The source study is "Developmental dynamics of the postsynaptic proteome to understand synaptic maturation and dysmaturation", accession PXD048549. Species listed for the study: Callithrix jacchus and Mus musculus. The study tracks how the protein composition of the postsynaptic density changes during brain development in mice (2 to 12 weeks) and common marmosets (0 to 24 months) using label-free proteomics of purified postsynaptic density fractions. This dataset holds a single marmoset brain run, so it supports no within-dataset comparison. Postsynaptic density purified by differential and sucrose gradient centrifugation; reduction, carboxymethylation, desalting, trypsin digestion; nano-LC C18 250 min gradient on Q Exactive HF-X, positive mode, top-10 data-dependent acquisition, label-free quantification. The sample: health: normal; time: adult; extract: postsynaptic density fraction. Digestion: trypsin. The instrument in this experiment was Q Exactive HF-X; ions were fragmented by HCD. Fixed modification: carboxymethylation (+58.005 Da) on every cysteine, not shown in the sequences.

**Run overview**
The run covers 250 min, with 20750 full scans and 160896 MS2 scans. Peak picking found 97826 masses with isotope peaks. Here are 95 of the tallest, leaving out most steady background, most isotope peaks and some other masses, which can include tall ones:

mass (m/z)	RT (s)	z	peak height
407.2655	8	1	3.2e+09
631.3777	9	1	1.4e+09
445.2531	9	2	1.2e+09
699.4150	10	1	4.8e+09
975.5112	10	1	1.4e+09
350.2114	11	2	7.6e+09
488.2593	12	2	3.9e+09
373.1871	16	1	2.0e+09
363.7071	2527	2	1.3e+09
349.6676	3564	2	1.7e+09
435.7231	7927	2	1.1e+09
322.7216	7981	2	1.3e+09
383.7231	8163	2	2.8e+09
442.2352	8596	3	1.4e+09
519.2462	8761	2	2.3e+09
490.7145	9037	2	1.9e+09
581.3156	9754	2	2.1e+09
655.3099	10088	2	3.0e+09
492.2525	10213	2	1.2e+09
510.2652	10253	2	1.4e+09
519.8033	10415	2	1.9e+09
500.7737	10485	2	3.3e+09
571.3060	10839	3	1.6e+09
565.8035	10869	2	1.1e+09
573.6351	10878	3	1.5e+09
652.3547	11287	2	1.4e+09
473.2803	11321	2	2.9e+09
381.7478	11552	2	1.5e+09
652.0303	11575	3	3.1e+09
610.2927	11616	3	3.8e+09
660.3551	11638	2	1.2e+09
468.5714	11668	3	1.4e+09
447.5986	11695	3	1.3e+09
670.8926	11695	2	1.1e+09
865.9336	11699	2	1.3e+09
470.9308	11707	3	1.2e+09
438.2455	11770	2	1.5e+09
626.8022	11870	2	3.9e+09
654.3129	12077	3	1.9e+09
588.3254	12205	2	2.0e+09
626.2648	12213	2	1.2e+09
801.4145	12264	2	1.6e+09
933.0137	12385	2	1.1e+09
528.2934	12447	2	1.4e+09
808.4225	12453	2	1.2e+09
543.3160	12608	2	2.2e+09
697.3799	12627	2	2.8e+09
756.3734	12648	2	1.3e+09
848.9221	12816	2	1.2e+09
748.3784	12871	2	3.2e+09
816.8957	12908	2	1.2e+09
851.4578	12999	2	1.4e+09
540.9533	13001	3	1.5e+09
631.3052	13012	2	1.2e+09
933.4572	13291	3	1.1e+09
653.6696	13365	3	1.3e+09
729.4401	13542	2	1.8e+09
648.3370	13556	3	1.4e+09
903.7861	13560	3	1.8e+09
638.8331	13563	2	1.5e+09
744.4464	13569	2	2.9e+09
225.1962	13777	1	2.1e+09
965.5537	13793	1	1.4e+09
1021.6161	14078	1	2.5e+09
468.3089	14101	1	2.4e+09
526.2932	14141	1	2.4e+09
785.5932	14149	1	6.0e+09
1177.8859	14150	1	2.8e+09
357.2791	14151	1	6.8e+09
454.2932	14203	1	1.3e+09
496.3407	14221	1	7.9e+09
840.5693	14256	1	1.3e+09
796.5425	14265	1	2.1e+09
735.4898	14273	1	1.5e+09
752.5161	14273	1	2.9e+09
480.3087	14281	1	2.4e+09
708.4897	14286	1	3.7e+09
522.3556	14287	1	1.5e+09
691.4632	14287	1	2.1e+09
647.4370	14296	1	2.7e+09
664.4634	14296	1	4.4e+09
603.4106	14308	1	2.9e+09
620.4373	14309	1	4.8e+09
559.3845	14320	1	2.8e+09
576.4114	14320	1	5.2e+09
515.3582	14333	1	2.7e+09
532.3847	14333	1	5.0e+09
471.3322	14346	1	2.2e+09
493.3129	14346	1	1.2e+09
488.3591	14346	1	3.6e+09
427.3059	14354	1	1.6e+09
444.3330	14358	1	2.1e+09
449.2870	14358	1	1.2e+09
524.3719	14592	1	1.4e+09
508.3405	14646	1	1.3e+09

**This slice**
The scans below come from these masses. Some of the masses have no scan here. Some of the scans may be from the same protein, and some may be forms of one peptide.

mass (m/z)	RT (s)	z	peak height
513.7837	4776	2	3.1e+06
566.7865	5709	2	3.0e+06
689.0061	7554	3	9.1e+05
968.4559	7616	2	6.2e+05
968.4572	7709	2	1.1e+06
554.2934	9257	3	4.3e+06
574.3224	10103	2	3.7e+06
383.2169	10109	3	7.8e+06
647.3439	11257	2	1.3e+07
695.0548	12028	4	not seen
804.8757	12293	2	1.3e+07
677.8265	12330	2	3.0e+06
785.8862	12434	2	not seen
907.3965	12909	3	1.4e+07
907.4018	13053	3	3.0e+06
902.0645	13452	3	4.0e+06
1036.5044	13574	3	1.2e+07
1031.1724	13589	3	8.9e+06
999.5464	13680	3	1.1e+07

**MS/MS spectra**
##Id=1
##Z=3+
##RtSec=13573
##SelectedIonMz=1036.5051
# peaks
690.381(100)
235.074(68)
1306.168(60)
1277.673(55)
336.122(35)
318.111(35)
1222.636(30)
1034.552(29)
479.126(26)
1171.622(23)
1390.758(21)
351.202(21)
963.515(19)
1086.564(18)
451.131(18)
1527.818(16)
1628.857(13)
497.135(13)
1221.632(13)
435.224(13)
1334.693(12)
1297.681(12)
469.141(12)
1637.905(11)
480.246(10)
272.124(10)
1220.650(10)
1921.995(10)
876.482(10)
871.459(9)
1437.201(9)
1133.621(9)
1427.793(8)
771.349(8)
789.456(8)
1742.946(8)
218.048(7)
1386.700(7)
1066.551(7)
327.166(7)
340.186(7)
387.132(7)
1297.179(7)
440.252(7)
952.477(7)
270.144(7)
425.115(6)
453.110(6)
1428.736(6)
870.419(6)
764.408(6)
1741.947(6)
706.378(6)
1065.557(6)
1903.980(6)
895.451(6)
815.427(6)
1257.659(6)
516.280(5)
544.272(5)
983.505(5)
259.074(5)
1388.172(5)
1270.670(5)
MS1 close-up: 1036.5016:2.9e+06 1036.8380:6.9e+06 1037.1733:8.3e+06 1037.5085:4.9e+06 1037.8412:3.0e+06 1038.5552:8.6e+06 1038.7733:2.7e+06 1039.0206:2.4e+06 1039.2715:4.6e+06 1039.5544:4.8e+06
Fragment ions: y6 at 690.381; b2 at 235.074; y13 at 1277.673; b3 at 336.122; b3-H2O at 318.111; y10 at 1034.552; b4-H2O at 479.126; y23++ at 1171.622; y14 at 1390.758; y3 at 351.202; y9 at 963.515; y21++ at 1086.564; y15 at 1527.818; y16 at 1628.857; b4 at 497.135; y26-NH3++ at 1297.681; a4 at 469.141; y4 at 480.246; b3-CH4SO at 272.124; y12 at 1220.650; y8 at 876.482; y11 at 1133.621; y7 at 789.456; y17 isotope at 1742.946; y27++ at 1386.700; int(PATG) at 327.166; int(PLE) at 340.186; y26-H2O++ at 1297.179; int(PATGI) at 440.252; int(PAT) at 270.144; y15++ at 764.408; y17 at 1741.947; y25++ at 1257.659; int(PLEGF) at 544.272; int(CP) at 259.074
Proposed peptide: SM(ox)TCPATGISEDVLTHIGSVASSVPLEGFK
Conf.: 99%
Source protein: 2-oxoglutarate dehydrogenase-like, mitochondrial (OGDHL, U3FC39)

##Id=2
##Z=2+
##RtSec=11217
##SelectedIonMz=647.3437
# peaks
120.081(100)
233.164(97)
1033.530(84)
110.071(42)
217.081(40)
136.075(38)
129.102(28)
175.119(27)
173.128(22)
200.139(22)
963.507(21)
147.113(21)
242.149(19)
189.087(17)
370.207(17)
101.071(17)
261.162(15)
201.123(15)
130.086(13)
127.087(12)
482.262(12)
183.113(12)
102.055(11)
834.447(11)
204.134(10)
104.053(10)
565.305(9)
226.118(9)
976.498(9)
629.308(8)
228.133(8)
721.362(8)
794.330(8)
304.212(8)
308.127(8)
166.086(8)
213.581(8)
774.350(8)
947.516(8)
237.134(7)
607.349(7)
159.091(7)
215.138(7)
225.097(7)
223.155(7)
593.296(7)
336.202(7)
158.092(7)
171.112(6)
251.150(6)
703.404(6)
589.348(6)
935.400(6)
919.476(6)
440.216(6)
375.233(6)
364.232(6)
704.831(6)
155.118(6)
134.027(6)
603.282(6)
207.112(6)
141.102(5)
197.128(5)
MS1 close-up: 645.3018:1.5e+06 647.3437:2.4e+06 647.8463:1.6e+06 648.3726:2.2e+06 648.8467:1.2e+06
Fragment ions: immonium F at 120.081; a2 at 233.164; y10 at 1033.530; y1 at 175.119; b2 at 261.162; immonium E at 102.055; y11-NH3++ at 565.305; y9 at 976.498; int(IGG) at 228.133; y1-NH3 at 158.092; y6 at 703.404; y8 at 919.476; y3 at 375.233
Proposed peptide: FIGGSENTLSLR
Conf.: 99%
Source protein: 2-oxoglutarate dehydrogenase-like, mitochondrial (OGDHL, U3FC39)

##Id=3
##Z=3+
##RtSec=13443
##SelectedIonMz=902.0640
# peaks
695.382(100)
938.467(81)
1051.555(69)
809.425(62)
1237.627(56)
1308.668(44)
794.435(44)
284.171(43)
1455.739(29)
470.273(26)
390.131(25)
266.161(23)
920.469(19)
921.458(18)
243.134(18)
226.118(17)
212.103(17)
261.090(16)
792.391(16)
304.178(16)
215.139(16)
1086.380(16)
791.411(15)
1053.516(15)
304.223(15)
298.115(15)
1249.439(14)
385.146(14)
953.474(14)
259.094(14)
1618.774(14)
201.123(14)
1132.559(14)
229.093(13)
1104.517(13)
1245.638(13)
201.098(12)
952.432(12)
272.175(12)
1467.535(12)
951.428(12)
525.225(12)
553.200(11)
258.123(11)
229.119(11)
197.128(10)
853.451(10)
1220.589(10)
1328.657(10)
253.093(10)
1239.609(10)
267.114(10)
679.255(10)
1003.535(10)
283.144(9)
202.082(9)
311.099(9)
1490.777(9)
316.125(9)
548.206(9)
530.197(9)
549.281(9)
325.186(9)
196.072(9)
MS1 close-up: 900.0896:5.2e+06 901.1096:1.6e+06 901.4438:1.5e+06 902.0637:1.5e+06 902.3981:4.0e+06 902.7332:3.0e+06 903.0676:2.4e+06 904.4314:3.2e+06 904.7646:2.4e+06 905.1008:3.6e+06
Fragment ions: y6 at 695.382; y8 at 938.467; y9 at 1051.555; y7 at 809.425; y10 at 1237.627; y11 at 1308.668; y2 at 284.171; y12 at 1455.739; y4 at 470.273; int(MEE) at 390.131; y2-H2O at 266.161; y8-H2O at 920.469; int(LE) at 243.134; int(PQ) at 226.118; int(NP) at 212.103; int(ME) at 261.090; y7-NH3 at 792.391; int(LE-CO) at 215.139; b11 at 1086.380; y7-H2O at 791.411; b5-H2O at 298.115; b12 at 1249.439; b6-H2O at 385.146; int(EE) at 259.094; y13 at 1618.774; b4 at 229.093; a4 at 201.098; b14 at 1467.535; int(AW) at 258.123; y10-NH3 at 1220.589; b8-H2O at 679.255; int(GGS) at 202.082; b5 at 316.125; b7-H2O at 548.206; int(PQSVH) at 549.281
Proposed peptide: GGGGSSYMEEMYFAWLENPQSVHK
Conf.: 99%
Source protein: 2-oxoglutarate dehydrogenase-like, mitochondrial (OGDHL, U3FC39)

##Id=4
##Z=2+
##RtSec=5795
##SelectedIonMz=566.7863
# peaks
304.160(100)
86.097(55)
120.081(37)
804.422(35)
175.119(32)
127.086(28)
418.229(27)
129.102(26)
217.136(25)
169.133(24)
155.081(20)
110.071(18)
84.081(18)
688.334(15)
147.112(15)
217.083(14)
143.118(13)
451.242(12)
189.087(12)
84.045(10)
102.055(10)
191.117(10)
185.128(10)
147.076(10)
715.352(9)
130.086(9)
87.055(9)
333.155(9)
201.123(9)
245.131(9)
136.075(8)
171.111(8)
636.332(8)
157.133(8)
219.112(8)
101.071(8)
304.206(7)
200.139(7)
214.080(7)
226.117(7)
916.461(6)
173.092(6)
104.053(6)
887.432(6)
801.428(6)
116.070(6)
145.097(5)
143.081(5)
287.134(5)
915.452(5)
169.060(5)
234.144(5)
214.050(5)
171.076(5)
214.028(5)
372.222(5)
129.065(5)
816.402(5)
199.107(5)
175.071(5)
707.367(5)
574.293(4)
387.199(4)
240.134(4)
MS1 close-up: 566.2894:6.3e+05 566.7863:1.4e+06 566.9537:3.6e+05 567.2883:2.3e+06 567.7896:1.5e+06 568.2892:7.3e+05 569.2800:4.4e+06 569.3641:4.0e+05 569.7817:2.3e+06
Fragment ions: immonium F at 120.081; y8 at 804.422; y4 at 418.229; y1-H2O at 129.102; immonium K-NH3 at 84.081; y1 at 147.112; y9++ at 451.242; a2 at 147.076; y1-NH3 at 130.086; y6 at 636.332; b3-H2O at 214.080; y2 at 234.144; b2 at 175.071; y7 at 707.367; int(PAAF) at 387.199; int(PAA) at 240.134
Proposed peptide: SSGPPAAFPSSK
Conf.: 99%
Source protein: 2-oxoglutarate dehydrogenase-like, mitochondrial (OGDHL, U3FC39)

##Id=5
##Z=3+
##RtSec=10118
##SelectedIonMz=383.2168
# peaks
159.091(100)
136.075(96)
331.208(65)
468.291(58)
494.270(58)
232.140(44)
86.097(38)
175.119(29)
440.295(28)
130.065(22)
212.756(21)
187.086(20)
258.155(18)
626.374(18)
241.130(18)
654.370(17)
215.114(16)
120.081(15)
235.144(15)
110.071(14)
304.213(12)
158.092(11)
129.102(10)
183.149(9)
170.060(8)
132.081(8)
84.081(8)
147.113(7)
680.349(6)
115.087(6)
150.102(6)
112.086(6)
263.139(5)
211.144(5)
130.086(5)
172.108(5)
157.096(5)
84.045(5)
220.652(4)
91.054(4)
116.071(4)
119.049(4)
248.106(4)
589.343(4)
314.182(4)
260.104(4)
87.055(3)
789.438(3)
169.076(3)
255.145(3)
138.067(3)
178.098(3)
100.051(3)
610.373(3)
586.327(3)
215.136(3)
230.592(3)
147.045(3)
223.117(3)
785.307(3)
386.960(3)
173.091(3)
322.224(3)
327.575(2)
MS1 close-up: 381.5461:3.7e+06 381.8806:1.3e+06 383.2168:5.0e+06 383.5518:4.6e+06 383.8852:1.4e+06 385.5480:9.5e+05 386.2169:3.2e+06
Fragment ions: immonium W at 159.091; immonium Y at 136.075; y3 at 331.208; b4 at 468.291; y4 at 494.270; y2 at 232.140; immonium L/I at 86.097; y1 at 175.119; a4 at 440.295; b2 at 258.155; a5 at 626.374; b2-NH3 at 241.130; b5 at 654.370; y2-NH3 at 215.114; int(YV-CO) at 235.144; y1-NH3 at 158.092; int(VG-CO) at 129.102; int(PI-CO) at 183.149; y5 at 680.349; immonium R-NH3 at 112.086; int(YV) at 263.139; int(PI) at 211.144; int(VG) at 157.096; y3-NH3 at 314.182
Proposed peptide: TRPIWYVGR
Conf.: 99%
Source protein: 2-oxoglutarate dehydrogenase-like, mitochondrial (OGDHL, U3FC39)

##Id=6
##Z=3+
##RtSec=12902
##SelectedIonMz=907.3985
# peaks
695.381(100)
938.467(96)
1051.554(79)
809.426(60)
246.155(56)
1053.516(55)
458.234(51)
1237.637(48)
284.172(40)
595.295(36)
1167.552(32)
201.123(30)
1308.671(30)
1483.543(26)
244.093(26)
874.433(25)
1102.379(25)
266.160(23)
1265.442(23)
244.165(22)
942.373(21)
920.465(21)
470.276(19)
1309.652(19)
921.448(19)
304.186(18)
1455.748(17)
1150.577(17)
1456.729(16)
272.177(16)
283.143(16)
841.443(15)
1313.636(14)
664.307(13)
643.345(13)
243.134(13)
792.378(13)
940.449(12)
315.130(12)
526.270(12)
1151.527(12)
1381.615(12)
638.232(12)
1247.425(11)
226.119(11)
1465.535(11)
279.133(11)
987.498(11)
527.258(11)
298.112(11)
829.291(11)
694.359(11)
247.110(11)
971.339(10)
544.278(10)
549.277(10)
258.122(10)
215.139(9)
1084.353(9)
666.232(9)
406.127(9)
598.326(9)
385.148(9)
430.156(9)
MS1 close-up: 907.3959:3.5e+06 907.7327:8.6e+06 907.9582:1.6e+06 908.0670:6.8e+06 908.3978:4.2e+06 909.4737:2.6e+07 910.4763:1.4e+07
Compared with scan 3, this peptide measures about 16.00 Da heavier. Shared peaks include that scan's y4, y6, y7, y8, y9, y10, y11 and y12. Shifted by that mass: scan 3's b11 to 1102.379, b12 to 1265.442, b14 to 1483.543.
Fragment ions: y6 at 695.381; y8 at 938.467; y9 at 1051.554; y7 at 809.426; y10 at 1237.637; y2 at 284.172; y11 at 1308.671; b14 at 1483.543; int(EN) at 244.093; b11 at 1102.379; y2-H2O at 266.160; b12 at 1265.442; y8-H2O at 920.465; y4 at 470.276; y8-NH3 at 921.448; y12 at 1455.748; int(LE) at 243.134; y9++ at 526.270; b12-H2O at 1247.425; int(PQ) at 226.119; b14-H2O at 1465.535; b5-H2O at 298.112; b10 at 971.339; int(PQSVH) at 549.277; int(AW) at 258.122; int(LE-CO) at 215.139; b11-H2O at 1084.353; int(M(ox)EE) at 406.127; y5 at 598.326; b6-H2O at 385.148
Proposed peptide: GGGGSSYM(ox)EEMYFAWLENPQSVHK
Conf.: 90%
Runners-up: GGGGSSYMEEM(ox)YFAWLENPQSVHK (confidence 10%)
Too few site-determining ions to place the modification firmly.
Source protein: 2-oxoglutarate dehydrogenase-like, mitochondrial (OGDHL, U3FC39)

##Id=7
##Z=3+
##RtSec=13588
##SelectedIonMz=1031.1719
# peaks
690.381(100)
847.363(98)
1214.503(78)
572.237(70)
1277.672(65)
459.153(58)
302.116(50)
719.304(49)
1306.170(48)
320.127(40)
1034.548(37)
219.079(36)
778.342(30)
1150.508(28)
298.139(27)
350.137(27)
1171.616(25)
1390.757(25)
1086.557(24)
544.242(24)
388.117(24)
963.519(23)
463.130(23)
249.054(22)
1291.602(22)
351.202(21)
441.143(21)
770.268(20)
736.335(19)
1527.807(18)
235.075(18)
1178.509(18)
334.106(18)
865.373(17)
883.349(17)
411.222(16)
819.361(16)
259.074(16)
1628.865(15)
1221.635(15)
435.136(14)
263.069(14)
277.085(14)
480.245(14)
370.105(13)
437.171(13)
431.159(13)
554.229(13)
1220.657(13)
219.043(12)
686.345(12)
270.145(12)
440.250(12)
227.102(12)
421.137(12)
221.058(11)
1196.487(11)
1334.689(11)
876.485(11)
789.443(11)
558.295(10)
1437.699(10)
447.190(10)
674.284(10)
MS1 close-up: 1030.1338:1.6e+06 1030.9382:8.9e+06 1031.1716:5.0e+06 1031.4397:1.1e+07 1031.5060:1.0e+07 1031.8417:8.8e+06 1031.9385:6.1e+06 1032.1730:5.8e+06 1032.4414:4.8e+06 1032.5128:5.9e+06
Against scan 1, the neutral mass is about 16.00 Da lighter. Shared peaks include scan 1's y10, y12, y13, y14, y15, y16, y21++ and y23++. Shifted by that mass: that scan's b2 to 219.079, b3 to 320.127.
Fragment ions: y6 at 690.381; y13 at 1277.672; b3-H2O at 302.116; y26++ at 1306.170; b3 at 320.127; y10 at 1034.548; b2 at 219.079; y23++ at 1171.616; y14 at 1390.757; y21++ at 1086.557; y9 at 963.519; b4-H2O at 463.130; y3 at 351.202; y15 at 1527.807; y16 at 1628.865; y4 at 480.245; int(TCPA) at 431.159; y12 at 1220.657; int(PAT) at 270.145; int(PATGI) at 440.250; y8 at 876.485; y7 at 789.443
Proposed peptide: SMTCPATGISEDVLTHIGSVASSVPLEGFK
Conf.: 99%
Source protein: 2-oxoglutarate dehydrogenase-like, mitochondrial (OGDHL, U3FC39)

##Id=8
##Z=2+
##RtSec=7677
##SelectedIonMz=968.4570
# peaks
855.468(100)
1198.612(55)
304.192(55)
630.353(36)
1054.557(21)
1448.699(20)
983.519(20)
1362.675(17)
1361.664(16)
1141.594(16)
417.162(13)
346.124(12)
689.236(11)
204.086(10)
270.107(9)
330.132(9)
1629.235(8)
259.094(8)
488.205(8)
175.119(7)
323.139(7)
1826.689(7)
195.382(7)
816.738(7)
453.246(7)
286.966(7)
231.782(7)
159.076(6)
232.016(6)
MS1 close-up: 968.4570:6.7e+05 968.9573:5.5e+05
Fragment ions: y8 at 855.468; y12 at 1198.612; y6 at 630.353; y10 at 1054.557; y14 at 1448.699; y9 at 983.519; y13 isotope at 1362.675; y13 at 1361.664; y11 at 1141.594; b4 at 417.162; int(SEE) at 346.124; b3-H2O at 270.107; int(EE) at 259.094; b5 at 488.205; y1 at 175.119; b2 at 159.076
Proposed peptide: ASEEASYGSAQPQPTSVAR
Conf.: 99%
Source protein: 2-oxoglutarate dehydrogenase-like, mitochondrial (OGDHL, U3FC39)

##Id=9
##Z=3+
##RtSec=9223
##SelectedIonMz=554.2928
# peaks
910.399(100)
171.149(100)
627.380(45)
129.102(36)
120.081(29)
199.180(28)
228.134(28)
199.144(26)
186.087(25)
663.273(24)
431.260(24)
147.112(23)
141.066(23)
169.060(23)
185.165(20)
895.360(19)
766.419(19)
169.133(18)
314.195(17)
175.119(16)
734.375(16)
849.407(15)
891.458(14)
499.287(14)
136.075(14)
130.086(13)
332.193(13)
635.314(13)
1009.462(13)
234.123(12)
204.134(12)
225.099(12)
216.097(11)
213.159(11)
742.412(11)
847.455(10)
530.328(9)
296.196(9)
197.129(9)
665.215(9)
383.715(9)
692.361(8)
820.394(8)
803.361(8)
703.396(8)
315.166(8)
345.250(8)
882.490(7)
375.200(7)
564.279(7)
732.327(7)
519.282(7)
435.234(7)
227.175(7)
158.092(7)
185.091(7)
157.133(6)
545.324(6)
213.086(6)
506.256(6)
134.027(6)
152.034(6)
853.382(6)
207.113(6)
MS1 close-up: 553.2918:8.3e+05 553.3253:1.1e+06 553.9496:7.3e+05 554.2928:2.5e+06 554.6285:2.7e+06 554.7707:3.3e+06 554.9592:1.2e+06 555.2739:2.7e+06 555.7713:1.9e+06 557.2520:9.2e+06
Fragment ions: y6 at 627.380; y1-H2O at 129.102; b2 at 186.087; y4 at 431.260; y1 at 147.112; b2-NH3 at 169.060; y6++ at 314.195; y1-NH3 at 130.086; y3 at 332.193; int(PSHLEA) at 635.314; y2 at 204.134; y7 at 742.412; y5 at 530.328; int(PVV) at 296.196; b8 at 820.394; b8-NH3 at 803.361; y3-NH3 at 315.166; int(PSHLE) at 564.279; b7-NH3 at 732.327; int(PSHL) at 435.234; a2 at 158.092
Proposed peptide: ANPSHLEAVDPVVQGK
Conf.: 99%
Source protein: 2-oxoglutarate dehydrogenase-like, mitochondrial (OGDHL, U3FC39)

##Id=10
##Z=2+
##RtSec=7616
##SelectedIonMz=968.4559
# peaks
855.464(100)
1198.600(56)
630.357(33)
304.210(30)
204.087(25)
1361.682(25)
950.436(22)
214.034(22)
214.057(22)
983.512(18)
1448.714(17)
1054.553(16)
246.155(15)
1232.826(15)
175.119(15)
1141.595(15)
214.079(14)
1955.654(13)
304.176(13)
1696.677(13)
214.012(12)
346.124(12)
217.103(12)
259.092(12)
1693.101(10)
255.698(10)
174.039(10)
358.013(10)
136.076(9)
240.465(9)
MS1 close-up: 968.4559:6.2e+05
Same precursor as scan 8. The peaks in common include that scan's y6, y8, y9, y10, y11, y12, y13 and y14.
Fragment ions: y8 at 855.464; y12 at 1198.600; y6 at 630.357; y13 at 1361.682; y9 at 983.512; y14 at 1448.714; y10 at 1054.553; y2 at 246.155; y1 at 175.119; y11 at 1141.595; int(SEE) at 346.124; int(EE) at 259.092; immonium Y at 136.076
Proposed peptide: ASEEASYGSAQPQPTSVAR
Conf.: 99%
Source protein: 2-oxoglutarate dehydrogenase-like, mitochondrial (OGDHL, U3FC39)

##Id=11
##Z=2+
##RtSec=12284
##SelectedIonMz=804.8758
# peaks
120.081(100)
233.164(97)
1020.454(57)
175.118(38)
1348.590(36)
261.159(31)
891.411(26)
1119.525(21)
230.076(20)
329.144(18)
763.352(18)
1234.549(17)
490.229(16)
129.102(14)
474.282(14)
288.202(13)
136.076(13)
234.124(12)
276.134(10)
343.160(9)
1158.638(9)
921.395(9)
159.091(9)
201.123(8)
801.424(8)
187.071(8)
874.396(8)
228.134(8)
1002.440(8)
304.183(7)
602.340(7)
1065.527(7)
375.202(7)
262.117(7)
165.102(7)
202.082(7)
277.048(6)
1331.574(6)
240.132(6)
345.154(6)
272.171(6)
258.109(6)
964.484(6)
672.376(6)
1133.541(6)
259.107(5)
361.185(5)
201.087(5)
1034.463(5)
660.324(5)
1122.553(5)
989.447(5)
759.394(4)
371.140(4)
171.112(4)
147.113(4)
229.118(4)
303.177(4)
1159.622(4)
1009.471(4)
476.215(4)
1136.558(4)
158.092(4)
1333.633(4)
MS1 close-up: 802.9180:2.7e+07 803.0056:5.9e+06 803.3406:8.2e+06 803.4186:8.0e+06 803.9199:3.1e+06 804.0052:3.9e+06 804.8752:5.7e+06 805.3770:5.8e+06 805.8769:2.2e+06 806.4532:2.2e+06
Fragment ions: immonium F at 120.081; a2 at 233.164; y7 at 1020.454; y1 at 175.118; y10 at 1348.590; b2 at 261.159; y6 at 891.411; y8 at 1119.525; int(ND) at 230.076; int(NDV) at 329.144; y5 at 763.352; y9 at 1234.549; b4 at 490.229; y3 at 474.282; y2 at 288.202; int(IND) at 343.160; immonium W at 159.091; int(VE-CO) at 201.123; int(IN) at 228.134; y7-H2O at 1002.440; y4 at 602.340; b3 at 375.202; int(ND-CO) at 202.082; y10-NH3 at 1331.574; int(EQ) at 258.109; int(VE) at 229.118; y1-NH3 at 158.092
Proposed peptide: FINDVEQCQWIR
Conf.: 99%
Source protein: 2-oxoglutarate dehydrogenase-like, mitochondrial (OGDHL, U3FC39)

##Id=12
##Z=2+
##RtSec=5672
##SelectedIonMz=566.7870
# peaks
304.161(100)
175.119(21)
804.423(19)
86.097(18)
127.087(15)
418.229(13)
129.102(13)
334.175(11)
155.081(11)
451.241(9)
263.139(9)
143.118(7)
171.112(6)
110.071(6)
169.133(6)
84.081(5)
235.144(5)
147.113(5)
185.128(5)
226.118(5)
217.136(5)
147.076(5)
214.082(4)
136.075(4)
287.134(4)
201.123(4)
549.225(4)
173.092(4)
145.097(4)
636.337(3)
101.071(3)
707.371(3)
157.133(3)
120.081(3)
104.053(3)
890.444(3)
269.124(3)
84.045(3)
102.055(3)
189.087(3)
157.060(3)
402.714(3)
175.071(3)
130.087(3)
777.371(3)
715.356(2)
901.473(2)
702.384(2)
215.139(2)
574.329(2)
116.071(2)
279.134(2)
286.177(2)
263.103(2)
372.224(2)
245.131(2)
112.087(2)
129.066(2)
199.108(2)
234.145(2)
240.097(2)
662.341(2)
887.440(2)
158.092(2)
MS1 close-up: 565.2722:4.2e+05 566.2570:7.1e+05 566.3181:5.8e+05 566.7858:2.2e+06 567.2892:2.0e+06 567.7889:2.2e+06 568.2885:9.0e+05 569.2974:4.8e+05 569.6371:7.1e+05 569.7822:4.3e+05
The same precursor as scan 4, but 2 min earlier. The peaks in common include scan 4's b2, y1, y2, y4, y6, y7, y8 and y9++.
Fragment ions: y8 at 804.423; y4 at 418.229; y1-H2O at 129.102; y9++ at 451.241; immonium K-NH3 at 84.081; y1 at 147.113; a2 at 147.076; b3-H2O at 214.082; y6 at 636.337; y7 at 707.371; immonium F at 120.081; b2-H2O at 157.060; y8++ at 402.714; b2 at 175.071; y1-NH3 at 130.087; y9 at 901.473; y2 at 234.145
Proposed peptide: SSGPPAAFPSSK
Conf.: 99%
Source protein: 2-oxoglutarate dehydrogenase-like, mitochondrial (OGDHL, U3FC39)

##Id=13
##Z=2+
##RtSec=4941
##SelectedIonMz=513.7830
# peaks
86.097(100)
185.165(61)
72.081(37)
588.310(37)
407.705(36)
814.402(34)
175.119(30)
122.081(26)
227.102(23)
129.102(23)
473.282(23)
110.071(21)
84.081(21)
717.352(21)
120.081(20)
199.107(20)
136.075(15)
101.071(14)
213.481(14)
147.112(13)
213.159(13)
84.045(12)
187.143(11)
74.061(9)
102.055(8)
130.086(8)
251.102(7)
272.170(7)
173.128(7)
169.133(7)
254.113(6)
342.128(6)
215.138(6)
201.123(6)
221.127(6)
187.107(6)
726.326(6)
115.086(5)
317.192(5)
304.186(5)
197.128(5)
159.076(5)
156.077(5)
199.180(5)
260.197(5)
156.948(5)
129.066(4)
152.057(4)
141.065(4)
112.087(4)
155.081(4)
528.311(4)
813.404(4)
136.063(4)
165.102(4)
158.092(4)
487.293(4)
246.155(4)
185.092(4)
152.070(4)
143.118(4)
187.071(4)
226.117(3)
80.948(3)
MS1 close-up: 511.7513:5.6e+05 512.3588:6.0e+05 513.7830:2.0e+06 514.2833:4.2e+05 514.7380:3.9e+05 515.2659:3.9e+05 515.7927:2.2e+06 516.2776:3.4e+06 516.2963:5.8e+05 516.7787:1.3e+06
Fragment ions: immonium L/I at 86.097; a2 at 185.165; immonium V at 72.081; y6 at 588.310; y8++ at 407.705; y8 at 814.402; y1 at 175.119; int(PE) at 227.102; y5 at 473.282; y7 at 717.352; int(PE-CO) at 199.107; b2 at 213.159; immonium E-H2O at 84.045; immonium E at 102.055; int(PED) at 342.128; y3 at 317.192; immonium R-NH3 at 112.087; y1-NH3 at 158.092; y2 at 246.155
Proposed peptide: VIPEDGVAAR
Conf.: 99%
Source protein: 2-oxoglutarate dehydrogenase-like, mitochondrial (OGDHL, U3FC39)

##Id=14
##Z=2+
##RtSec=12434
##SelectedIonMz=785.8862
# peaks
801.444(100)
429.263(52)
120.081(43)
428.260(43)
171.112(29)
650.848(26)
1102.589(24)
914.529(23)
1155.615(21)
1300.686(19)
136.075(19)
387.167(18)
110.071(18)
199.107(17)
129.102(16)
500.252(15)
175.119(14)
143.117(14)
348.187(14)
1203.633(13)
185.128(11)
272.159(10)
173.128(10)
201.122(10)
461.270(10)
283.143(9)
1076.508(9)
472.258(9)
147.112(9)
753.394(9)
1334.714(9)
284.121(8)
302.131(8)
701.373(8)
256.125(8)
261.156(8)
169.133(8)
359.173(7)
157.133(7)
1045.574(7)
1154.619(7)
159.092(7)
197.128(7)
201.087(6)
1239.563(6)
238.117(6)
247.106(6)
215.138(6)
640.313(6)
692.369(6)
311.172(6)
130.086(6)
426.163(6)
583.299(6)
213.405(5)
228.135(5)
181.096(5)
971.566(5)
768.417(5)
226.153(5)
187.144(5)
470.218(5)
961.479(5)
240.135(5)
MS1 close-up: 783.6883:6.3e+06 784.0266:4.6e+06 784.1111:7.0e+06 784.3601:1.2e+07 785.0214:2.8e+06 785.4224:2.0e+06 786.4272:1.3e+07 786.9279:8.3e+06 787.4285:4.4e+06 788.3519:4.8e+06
Fragment ions: immonium F at 120.081; immonium Y at 136.075; y1-H2O at 129.102; b2 at 185.128; y9 at 1076.508; y1 at 147.112; a2 at 157.133; y10 at 1239.563; y1-NH3 at 130.086; y8 at 961.479
Proposed peptide: LAFYDLQETDLDK
Conf.: 90%
Source protein: 2-oxoglutarate dehydrogenase-like, mitochondrial (OGDHL, U3FC39)
Another precursor seems to contribute: GLTPTGMLPSGVLSGGK/2 at m/z 786.43, with b2 at 171.112; y3 at 261.156; b3 at 272.159; y4 at 348.187; y5 at 461.270; y9 at 801.444; y10 at 914.529; y11 at 1045.574; y12 at 1102.589; y13 at 1203.633; y14 at 1300.686

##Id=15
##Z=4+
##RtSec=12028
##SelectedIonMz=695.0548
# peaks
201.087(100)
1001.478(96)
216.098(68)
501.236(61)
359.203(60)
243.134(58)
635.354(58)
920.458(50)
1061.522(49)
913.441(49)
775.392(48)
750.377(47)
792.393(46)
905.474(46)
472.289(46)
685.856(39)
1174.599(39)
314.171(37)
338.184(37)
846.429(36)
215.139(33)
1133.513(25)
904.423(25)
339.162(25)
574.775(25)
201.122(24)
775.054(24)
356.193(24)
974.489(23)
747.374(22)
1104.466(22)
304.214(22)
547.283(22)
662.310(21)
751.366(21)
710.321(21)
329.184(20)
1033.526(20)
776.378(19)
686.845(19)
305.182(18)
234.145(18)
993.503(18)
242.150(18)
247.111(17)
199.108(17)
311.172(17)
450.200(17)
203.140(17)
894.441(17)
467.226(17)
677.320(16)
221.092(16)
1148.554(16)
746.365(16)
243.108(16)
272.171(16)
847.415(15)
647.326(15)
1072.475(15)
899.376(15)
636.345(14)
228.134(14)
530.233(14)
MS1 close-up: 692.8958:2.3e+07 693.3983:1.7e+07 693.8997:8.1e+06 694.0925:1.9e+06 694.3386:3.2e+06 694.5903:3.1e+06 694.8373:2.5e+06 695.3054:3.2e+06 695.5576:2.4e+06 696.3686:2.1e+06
Fragment ions: b2 at 201.087; y3 at 359.203; y5 at 635.354; y7 at 913.441; y6 at 750.377; y4 at 472.289; b3 at 314.171; y9 at 1133.513; y2 at 272.171; y4-NH3++ at 228.134
Proposed peptide: AELAWCQEEHKNM(ox)GYYDYISPR
Conf.: 90%
Source protein: 2-oxoglutarate dehydrogenase-like, mitochondrial (OGDHL, U3FC39)

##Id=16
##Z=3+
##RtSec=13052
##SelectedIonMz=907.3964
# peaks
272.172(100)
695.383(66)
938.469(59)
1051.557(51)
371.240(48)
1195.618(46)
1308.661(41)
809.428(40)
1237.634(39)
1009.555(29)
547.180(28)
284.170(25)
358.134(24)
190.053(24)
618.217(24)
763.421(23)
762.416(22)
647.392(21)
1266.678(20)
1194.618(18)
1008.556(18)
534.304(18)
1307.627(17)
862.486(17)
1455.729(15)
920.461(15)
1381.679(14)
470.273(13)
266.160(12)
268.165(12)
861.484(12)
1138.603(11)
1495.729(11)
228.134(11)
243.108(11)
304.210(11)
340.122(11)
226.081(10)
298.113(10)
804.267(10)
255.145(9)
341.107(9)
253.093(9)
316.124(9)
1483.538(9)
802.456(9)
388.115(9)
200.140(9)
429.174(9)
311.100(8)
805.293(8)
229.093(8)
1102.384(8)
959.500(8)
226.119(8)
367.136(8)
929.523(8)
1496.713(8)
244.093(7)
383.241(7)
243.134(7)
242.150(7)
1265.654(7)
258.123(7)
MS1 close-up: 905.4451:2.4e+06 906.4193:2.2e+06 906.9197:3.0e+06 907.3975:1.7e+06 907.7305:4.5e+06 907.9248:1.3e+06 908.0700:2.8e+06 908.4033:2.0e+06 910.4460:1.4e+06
The same precursor as scan 6, but 2 min later. The peaks in common include scan 6's y4, y6, y7, y8, y9, y10, y11 and y12.
Fragment ions: y6 at 695.383; y8 at 938.469; y9 at 1051.557; y11 at 1308.661; y7 at 809.428; y10 at 1237.634; y2 at 284.170; y12 at 1455.729; y8-H2O at 920.461; y4 at 470.273; y2-H2O at 266.160; b5-H2O at 298.113; b5 at 316.124; b14 at 1483.538; b4 at 229.093; b11 at 1102.384; y3 at 383.241
Proposed peptide: GGGGSSYM(ox)EEMYFAWLENPQSVHK
Conf.: 55%
Runners-up: GGGGSSYMEEM(ox)YFAWLENPQSVHK (confidence 40%)
Too few site-determining ions to place the modification firmly.
Source protein: 2-oxoglutarate dehydrogenase-like, mitochondrial (OGDHL, U3FC39)

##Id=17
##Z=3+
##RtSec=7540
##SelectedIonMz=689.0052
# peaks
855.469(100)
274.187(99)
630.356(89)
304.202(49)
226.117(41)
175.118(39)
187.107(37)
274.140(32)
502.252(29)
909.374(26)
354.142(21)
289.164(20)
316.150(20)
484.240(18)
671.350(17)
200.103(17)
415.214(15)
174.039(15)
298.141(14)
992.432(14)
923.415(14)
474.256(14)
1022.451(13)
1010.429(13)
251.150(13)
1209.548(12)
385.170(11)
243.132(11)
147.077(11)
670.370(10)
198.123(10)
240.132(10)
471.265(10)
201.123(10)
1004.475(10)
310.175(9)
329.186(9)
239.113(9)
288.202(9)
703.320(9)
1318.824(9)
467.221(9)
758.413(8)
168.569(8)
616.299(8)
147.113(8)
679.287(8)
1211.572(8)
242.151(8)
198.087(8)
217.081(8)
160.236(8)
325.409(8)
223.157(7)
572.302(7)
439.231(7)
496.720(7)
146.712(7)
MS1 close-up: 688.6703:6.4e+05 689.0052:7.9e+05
Fragment ions: y8 at 855.469; y6 at 630.356; y1 at 175.118; b10-H2O at 992.432; b9 at 923.415; b10 at 1010.429; b12 at 1209.548; b7 at 703.320; y7 at 758.413; b6 at 616.299; b10-H2O++ at 496.720
Proposed peptide: KASEEASYGSAQPQPTSVAR as its M+1 isotope
Conf.: 90%
Source protein: 2-oxoglutarate dehydrogenase-like, mitochondrial (OGDHL, U3FC39)

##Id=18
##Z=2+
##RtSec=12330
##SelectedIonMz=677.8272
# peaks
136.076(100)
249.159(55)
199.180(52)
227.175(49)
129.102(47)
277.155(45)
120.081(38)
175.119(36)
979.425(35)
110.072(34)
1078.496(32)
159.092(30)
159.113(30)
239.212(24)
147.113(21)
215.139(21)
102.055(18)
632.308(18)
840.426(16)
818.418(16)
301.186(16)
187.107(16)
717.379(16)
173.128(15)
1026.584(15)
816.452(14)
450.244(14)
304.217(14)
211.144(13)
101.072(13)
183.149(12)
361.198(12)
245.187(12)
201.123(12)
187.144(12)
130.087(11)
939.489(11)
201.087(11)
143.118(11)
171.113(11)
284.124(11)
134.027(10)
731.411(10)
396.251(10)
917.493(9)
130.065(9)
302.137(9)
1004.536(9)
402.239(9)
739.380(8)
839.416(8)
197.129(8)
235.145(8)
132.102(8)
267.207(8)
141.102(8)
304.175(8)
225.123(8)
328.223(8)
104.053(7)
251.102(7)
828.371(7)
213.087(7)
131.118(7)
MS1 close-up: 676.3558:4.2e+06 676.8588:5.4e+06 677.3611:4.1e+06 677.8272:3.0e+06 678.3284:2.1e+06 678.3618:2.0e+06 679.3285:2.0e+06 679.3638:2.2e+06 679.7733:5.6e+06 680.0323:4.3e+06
Fragment ions: immonium Y at 136.076; a2 at 249.159; b2 at 277.155; y1 at 175.119; y8 at 979.425; y9 at 1078.496; immonium W at 159.092; immonium E at 102.055; y5 at 632.308; y7 at 818.418; y2 at 361.198
Proposed peptide: IYVCSVAAEWR
Conf.: 99%
Source protein: 2-oxoglutarate dehydrogenase-like, mitochondrial (OGDHL, U3FC39)

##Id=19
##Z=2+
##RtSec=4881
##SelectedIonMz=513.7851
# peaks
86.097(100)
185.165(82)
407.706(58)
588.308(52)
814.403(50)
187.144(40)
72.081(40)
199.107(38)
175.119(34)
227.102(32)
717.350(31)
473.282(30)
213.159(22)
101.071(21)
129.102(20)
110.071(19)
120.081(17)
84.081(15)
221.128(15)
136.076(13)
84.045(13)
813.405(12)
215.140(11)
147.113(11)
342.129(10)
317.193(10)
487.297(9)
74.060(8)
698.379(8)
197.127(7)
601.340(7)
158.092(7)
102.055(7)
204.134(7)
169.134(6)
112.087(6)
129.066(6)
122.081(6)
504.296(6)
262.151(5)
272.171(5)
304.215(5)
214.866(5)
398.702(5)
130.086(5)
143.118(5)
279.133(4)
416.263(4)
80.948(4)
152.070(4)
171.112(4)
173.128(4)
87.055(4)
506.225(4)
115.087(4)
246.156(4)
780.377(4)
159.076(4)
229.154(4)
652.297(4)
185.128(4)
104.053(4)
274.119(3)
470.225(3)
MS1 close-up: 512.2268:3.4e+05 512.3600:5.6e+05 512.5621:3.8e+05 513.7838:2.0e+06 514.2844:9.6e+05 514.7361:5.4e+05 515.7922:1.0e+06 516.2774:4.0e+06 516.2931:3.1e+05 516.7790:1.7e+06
Same precursor as scan 13. The peaks in common include that scan's y1, y2, y3, y5, y6, y7, y8 and y8++.
Fragment ions: immonium L/I at 86.097; a2 at 185.165; y8++ at 407.706; y6 at 588.308; y8 at 814.403; immonium V at 72.081; int(PE-CO) at 199.107; y1 at 175.119; int(PE) at 227.102; y7 at 717.350; y5 at 473.282; b2 at 213.159; immonium E-H2O at 84.045; int(PED) at 342.129; y3 at 317.193; y1-NH3 at 158.092; immonium E at 102.055; immonium R-NH3 at 112.087; y8-H2O++ at 398.702; int(VA-CO) at 143.118; y4 at 416.263; int(VA) at 171.112; y2 at 246.156
Proposed peptide: VIPEDGVAAR
Conf.: 99%
Source protein: 2-oxoglutarate dehydrogenase-like, mitochondrial (OGDHL, U3FC39)

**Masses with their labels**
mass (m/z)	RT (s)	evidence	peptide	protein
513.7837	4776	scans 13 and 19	VIPEDGVAAR	OGDHL
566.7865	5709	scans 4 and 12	SSGPPAAFPSSK	OGDHL
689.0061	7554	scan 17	KASEEASYGSAQPQPTSVAR as its M+1 isotope	OGDHL
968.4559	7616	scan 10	ASEEASYGSAQPQPTSVAR	OGDHL
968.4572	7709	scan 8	ASEEASYGSAQPQPTSVAR	OGDHL
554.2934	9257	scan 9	ANPSHLEAVDPVVQGK	OGDHL
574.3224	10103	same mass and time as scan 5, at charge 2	TRPIWYVGR	OGDHL
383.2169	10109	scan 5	TRPIWYVGR	OGDHL
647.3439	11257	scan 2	FIGGSENTLSLR	OGDHL
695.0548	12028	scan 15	AELAWCQEEHKNM(ox)GYYDYISPR	OGDHL
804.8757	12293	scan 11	FINDVEQCQWIR	OGDHL
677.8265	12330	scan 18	IYVCSVAAEWR	OGDHL
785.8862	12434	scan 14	LAFYDLQETDLDK	OGDHL
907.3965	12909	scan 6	GGGGSSYM(ox)EEMYFAWLENPQSVHK (site uncertain)	OGDHL
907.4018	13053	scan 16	GGGGSSYM(ox)EEMYFAWLENPQSVHK (site uncertain)	OGDHL
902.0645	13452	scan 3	GGGGSSYMEEMYFAWLENPQSVHK	OGDHL
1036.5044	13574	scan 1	SM(ox)TCPATGISEDVLTHIGSVASSVPLEGFK	OGDHL
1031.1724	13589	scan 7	SMTCPATGISEDVLTHIGSVASSVPLEGFK	OGDHL
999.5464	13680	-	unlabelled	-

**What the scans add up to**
- Scans 1, 2, 3, 4, 5, 6, 7, 8, 9, 10, 11, 12, 13, 14, 15, 16, 17, 18 and 19: 13 peptides of 2-oxoglutarate dehydrogenase-like, mitochondrial (OGDHL, U3FC39). These scans cover residues 33-68, 76-95, 159-171, 180-191, 211-222, 359-374, 471-481, 588-617, 870-879, 937-958 and 966-974 of its 1010 residues.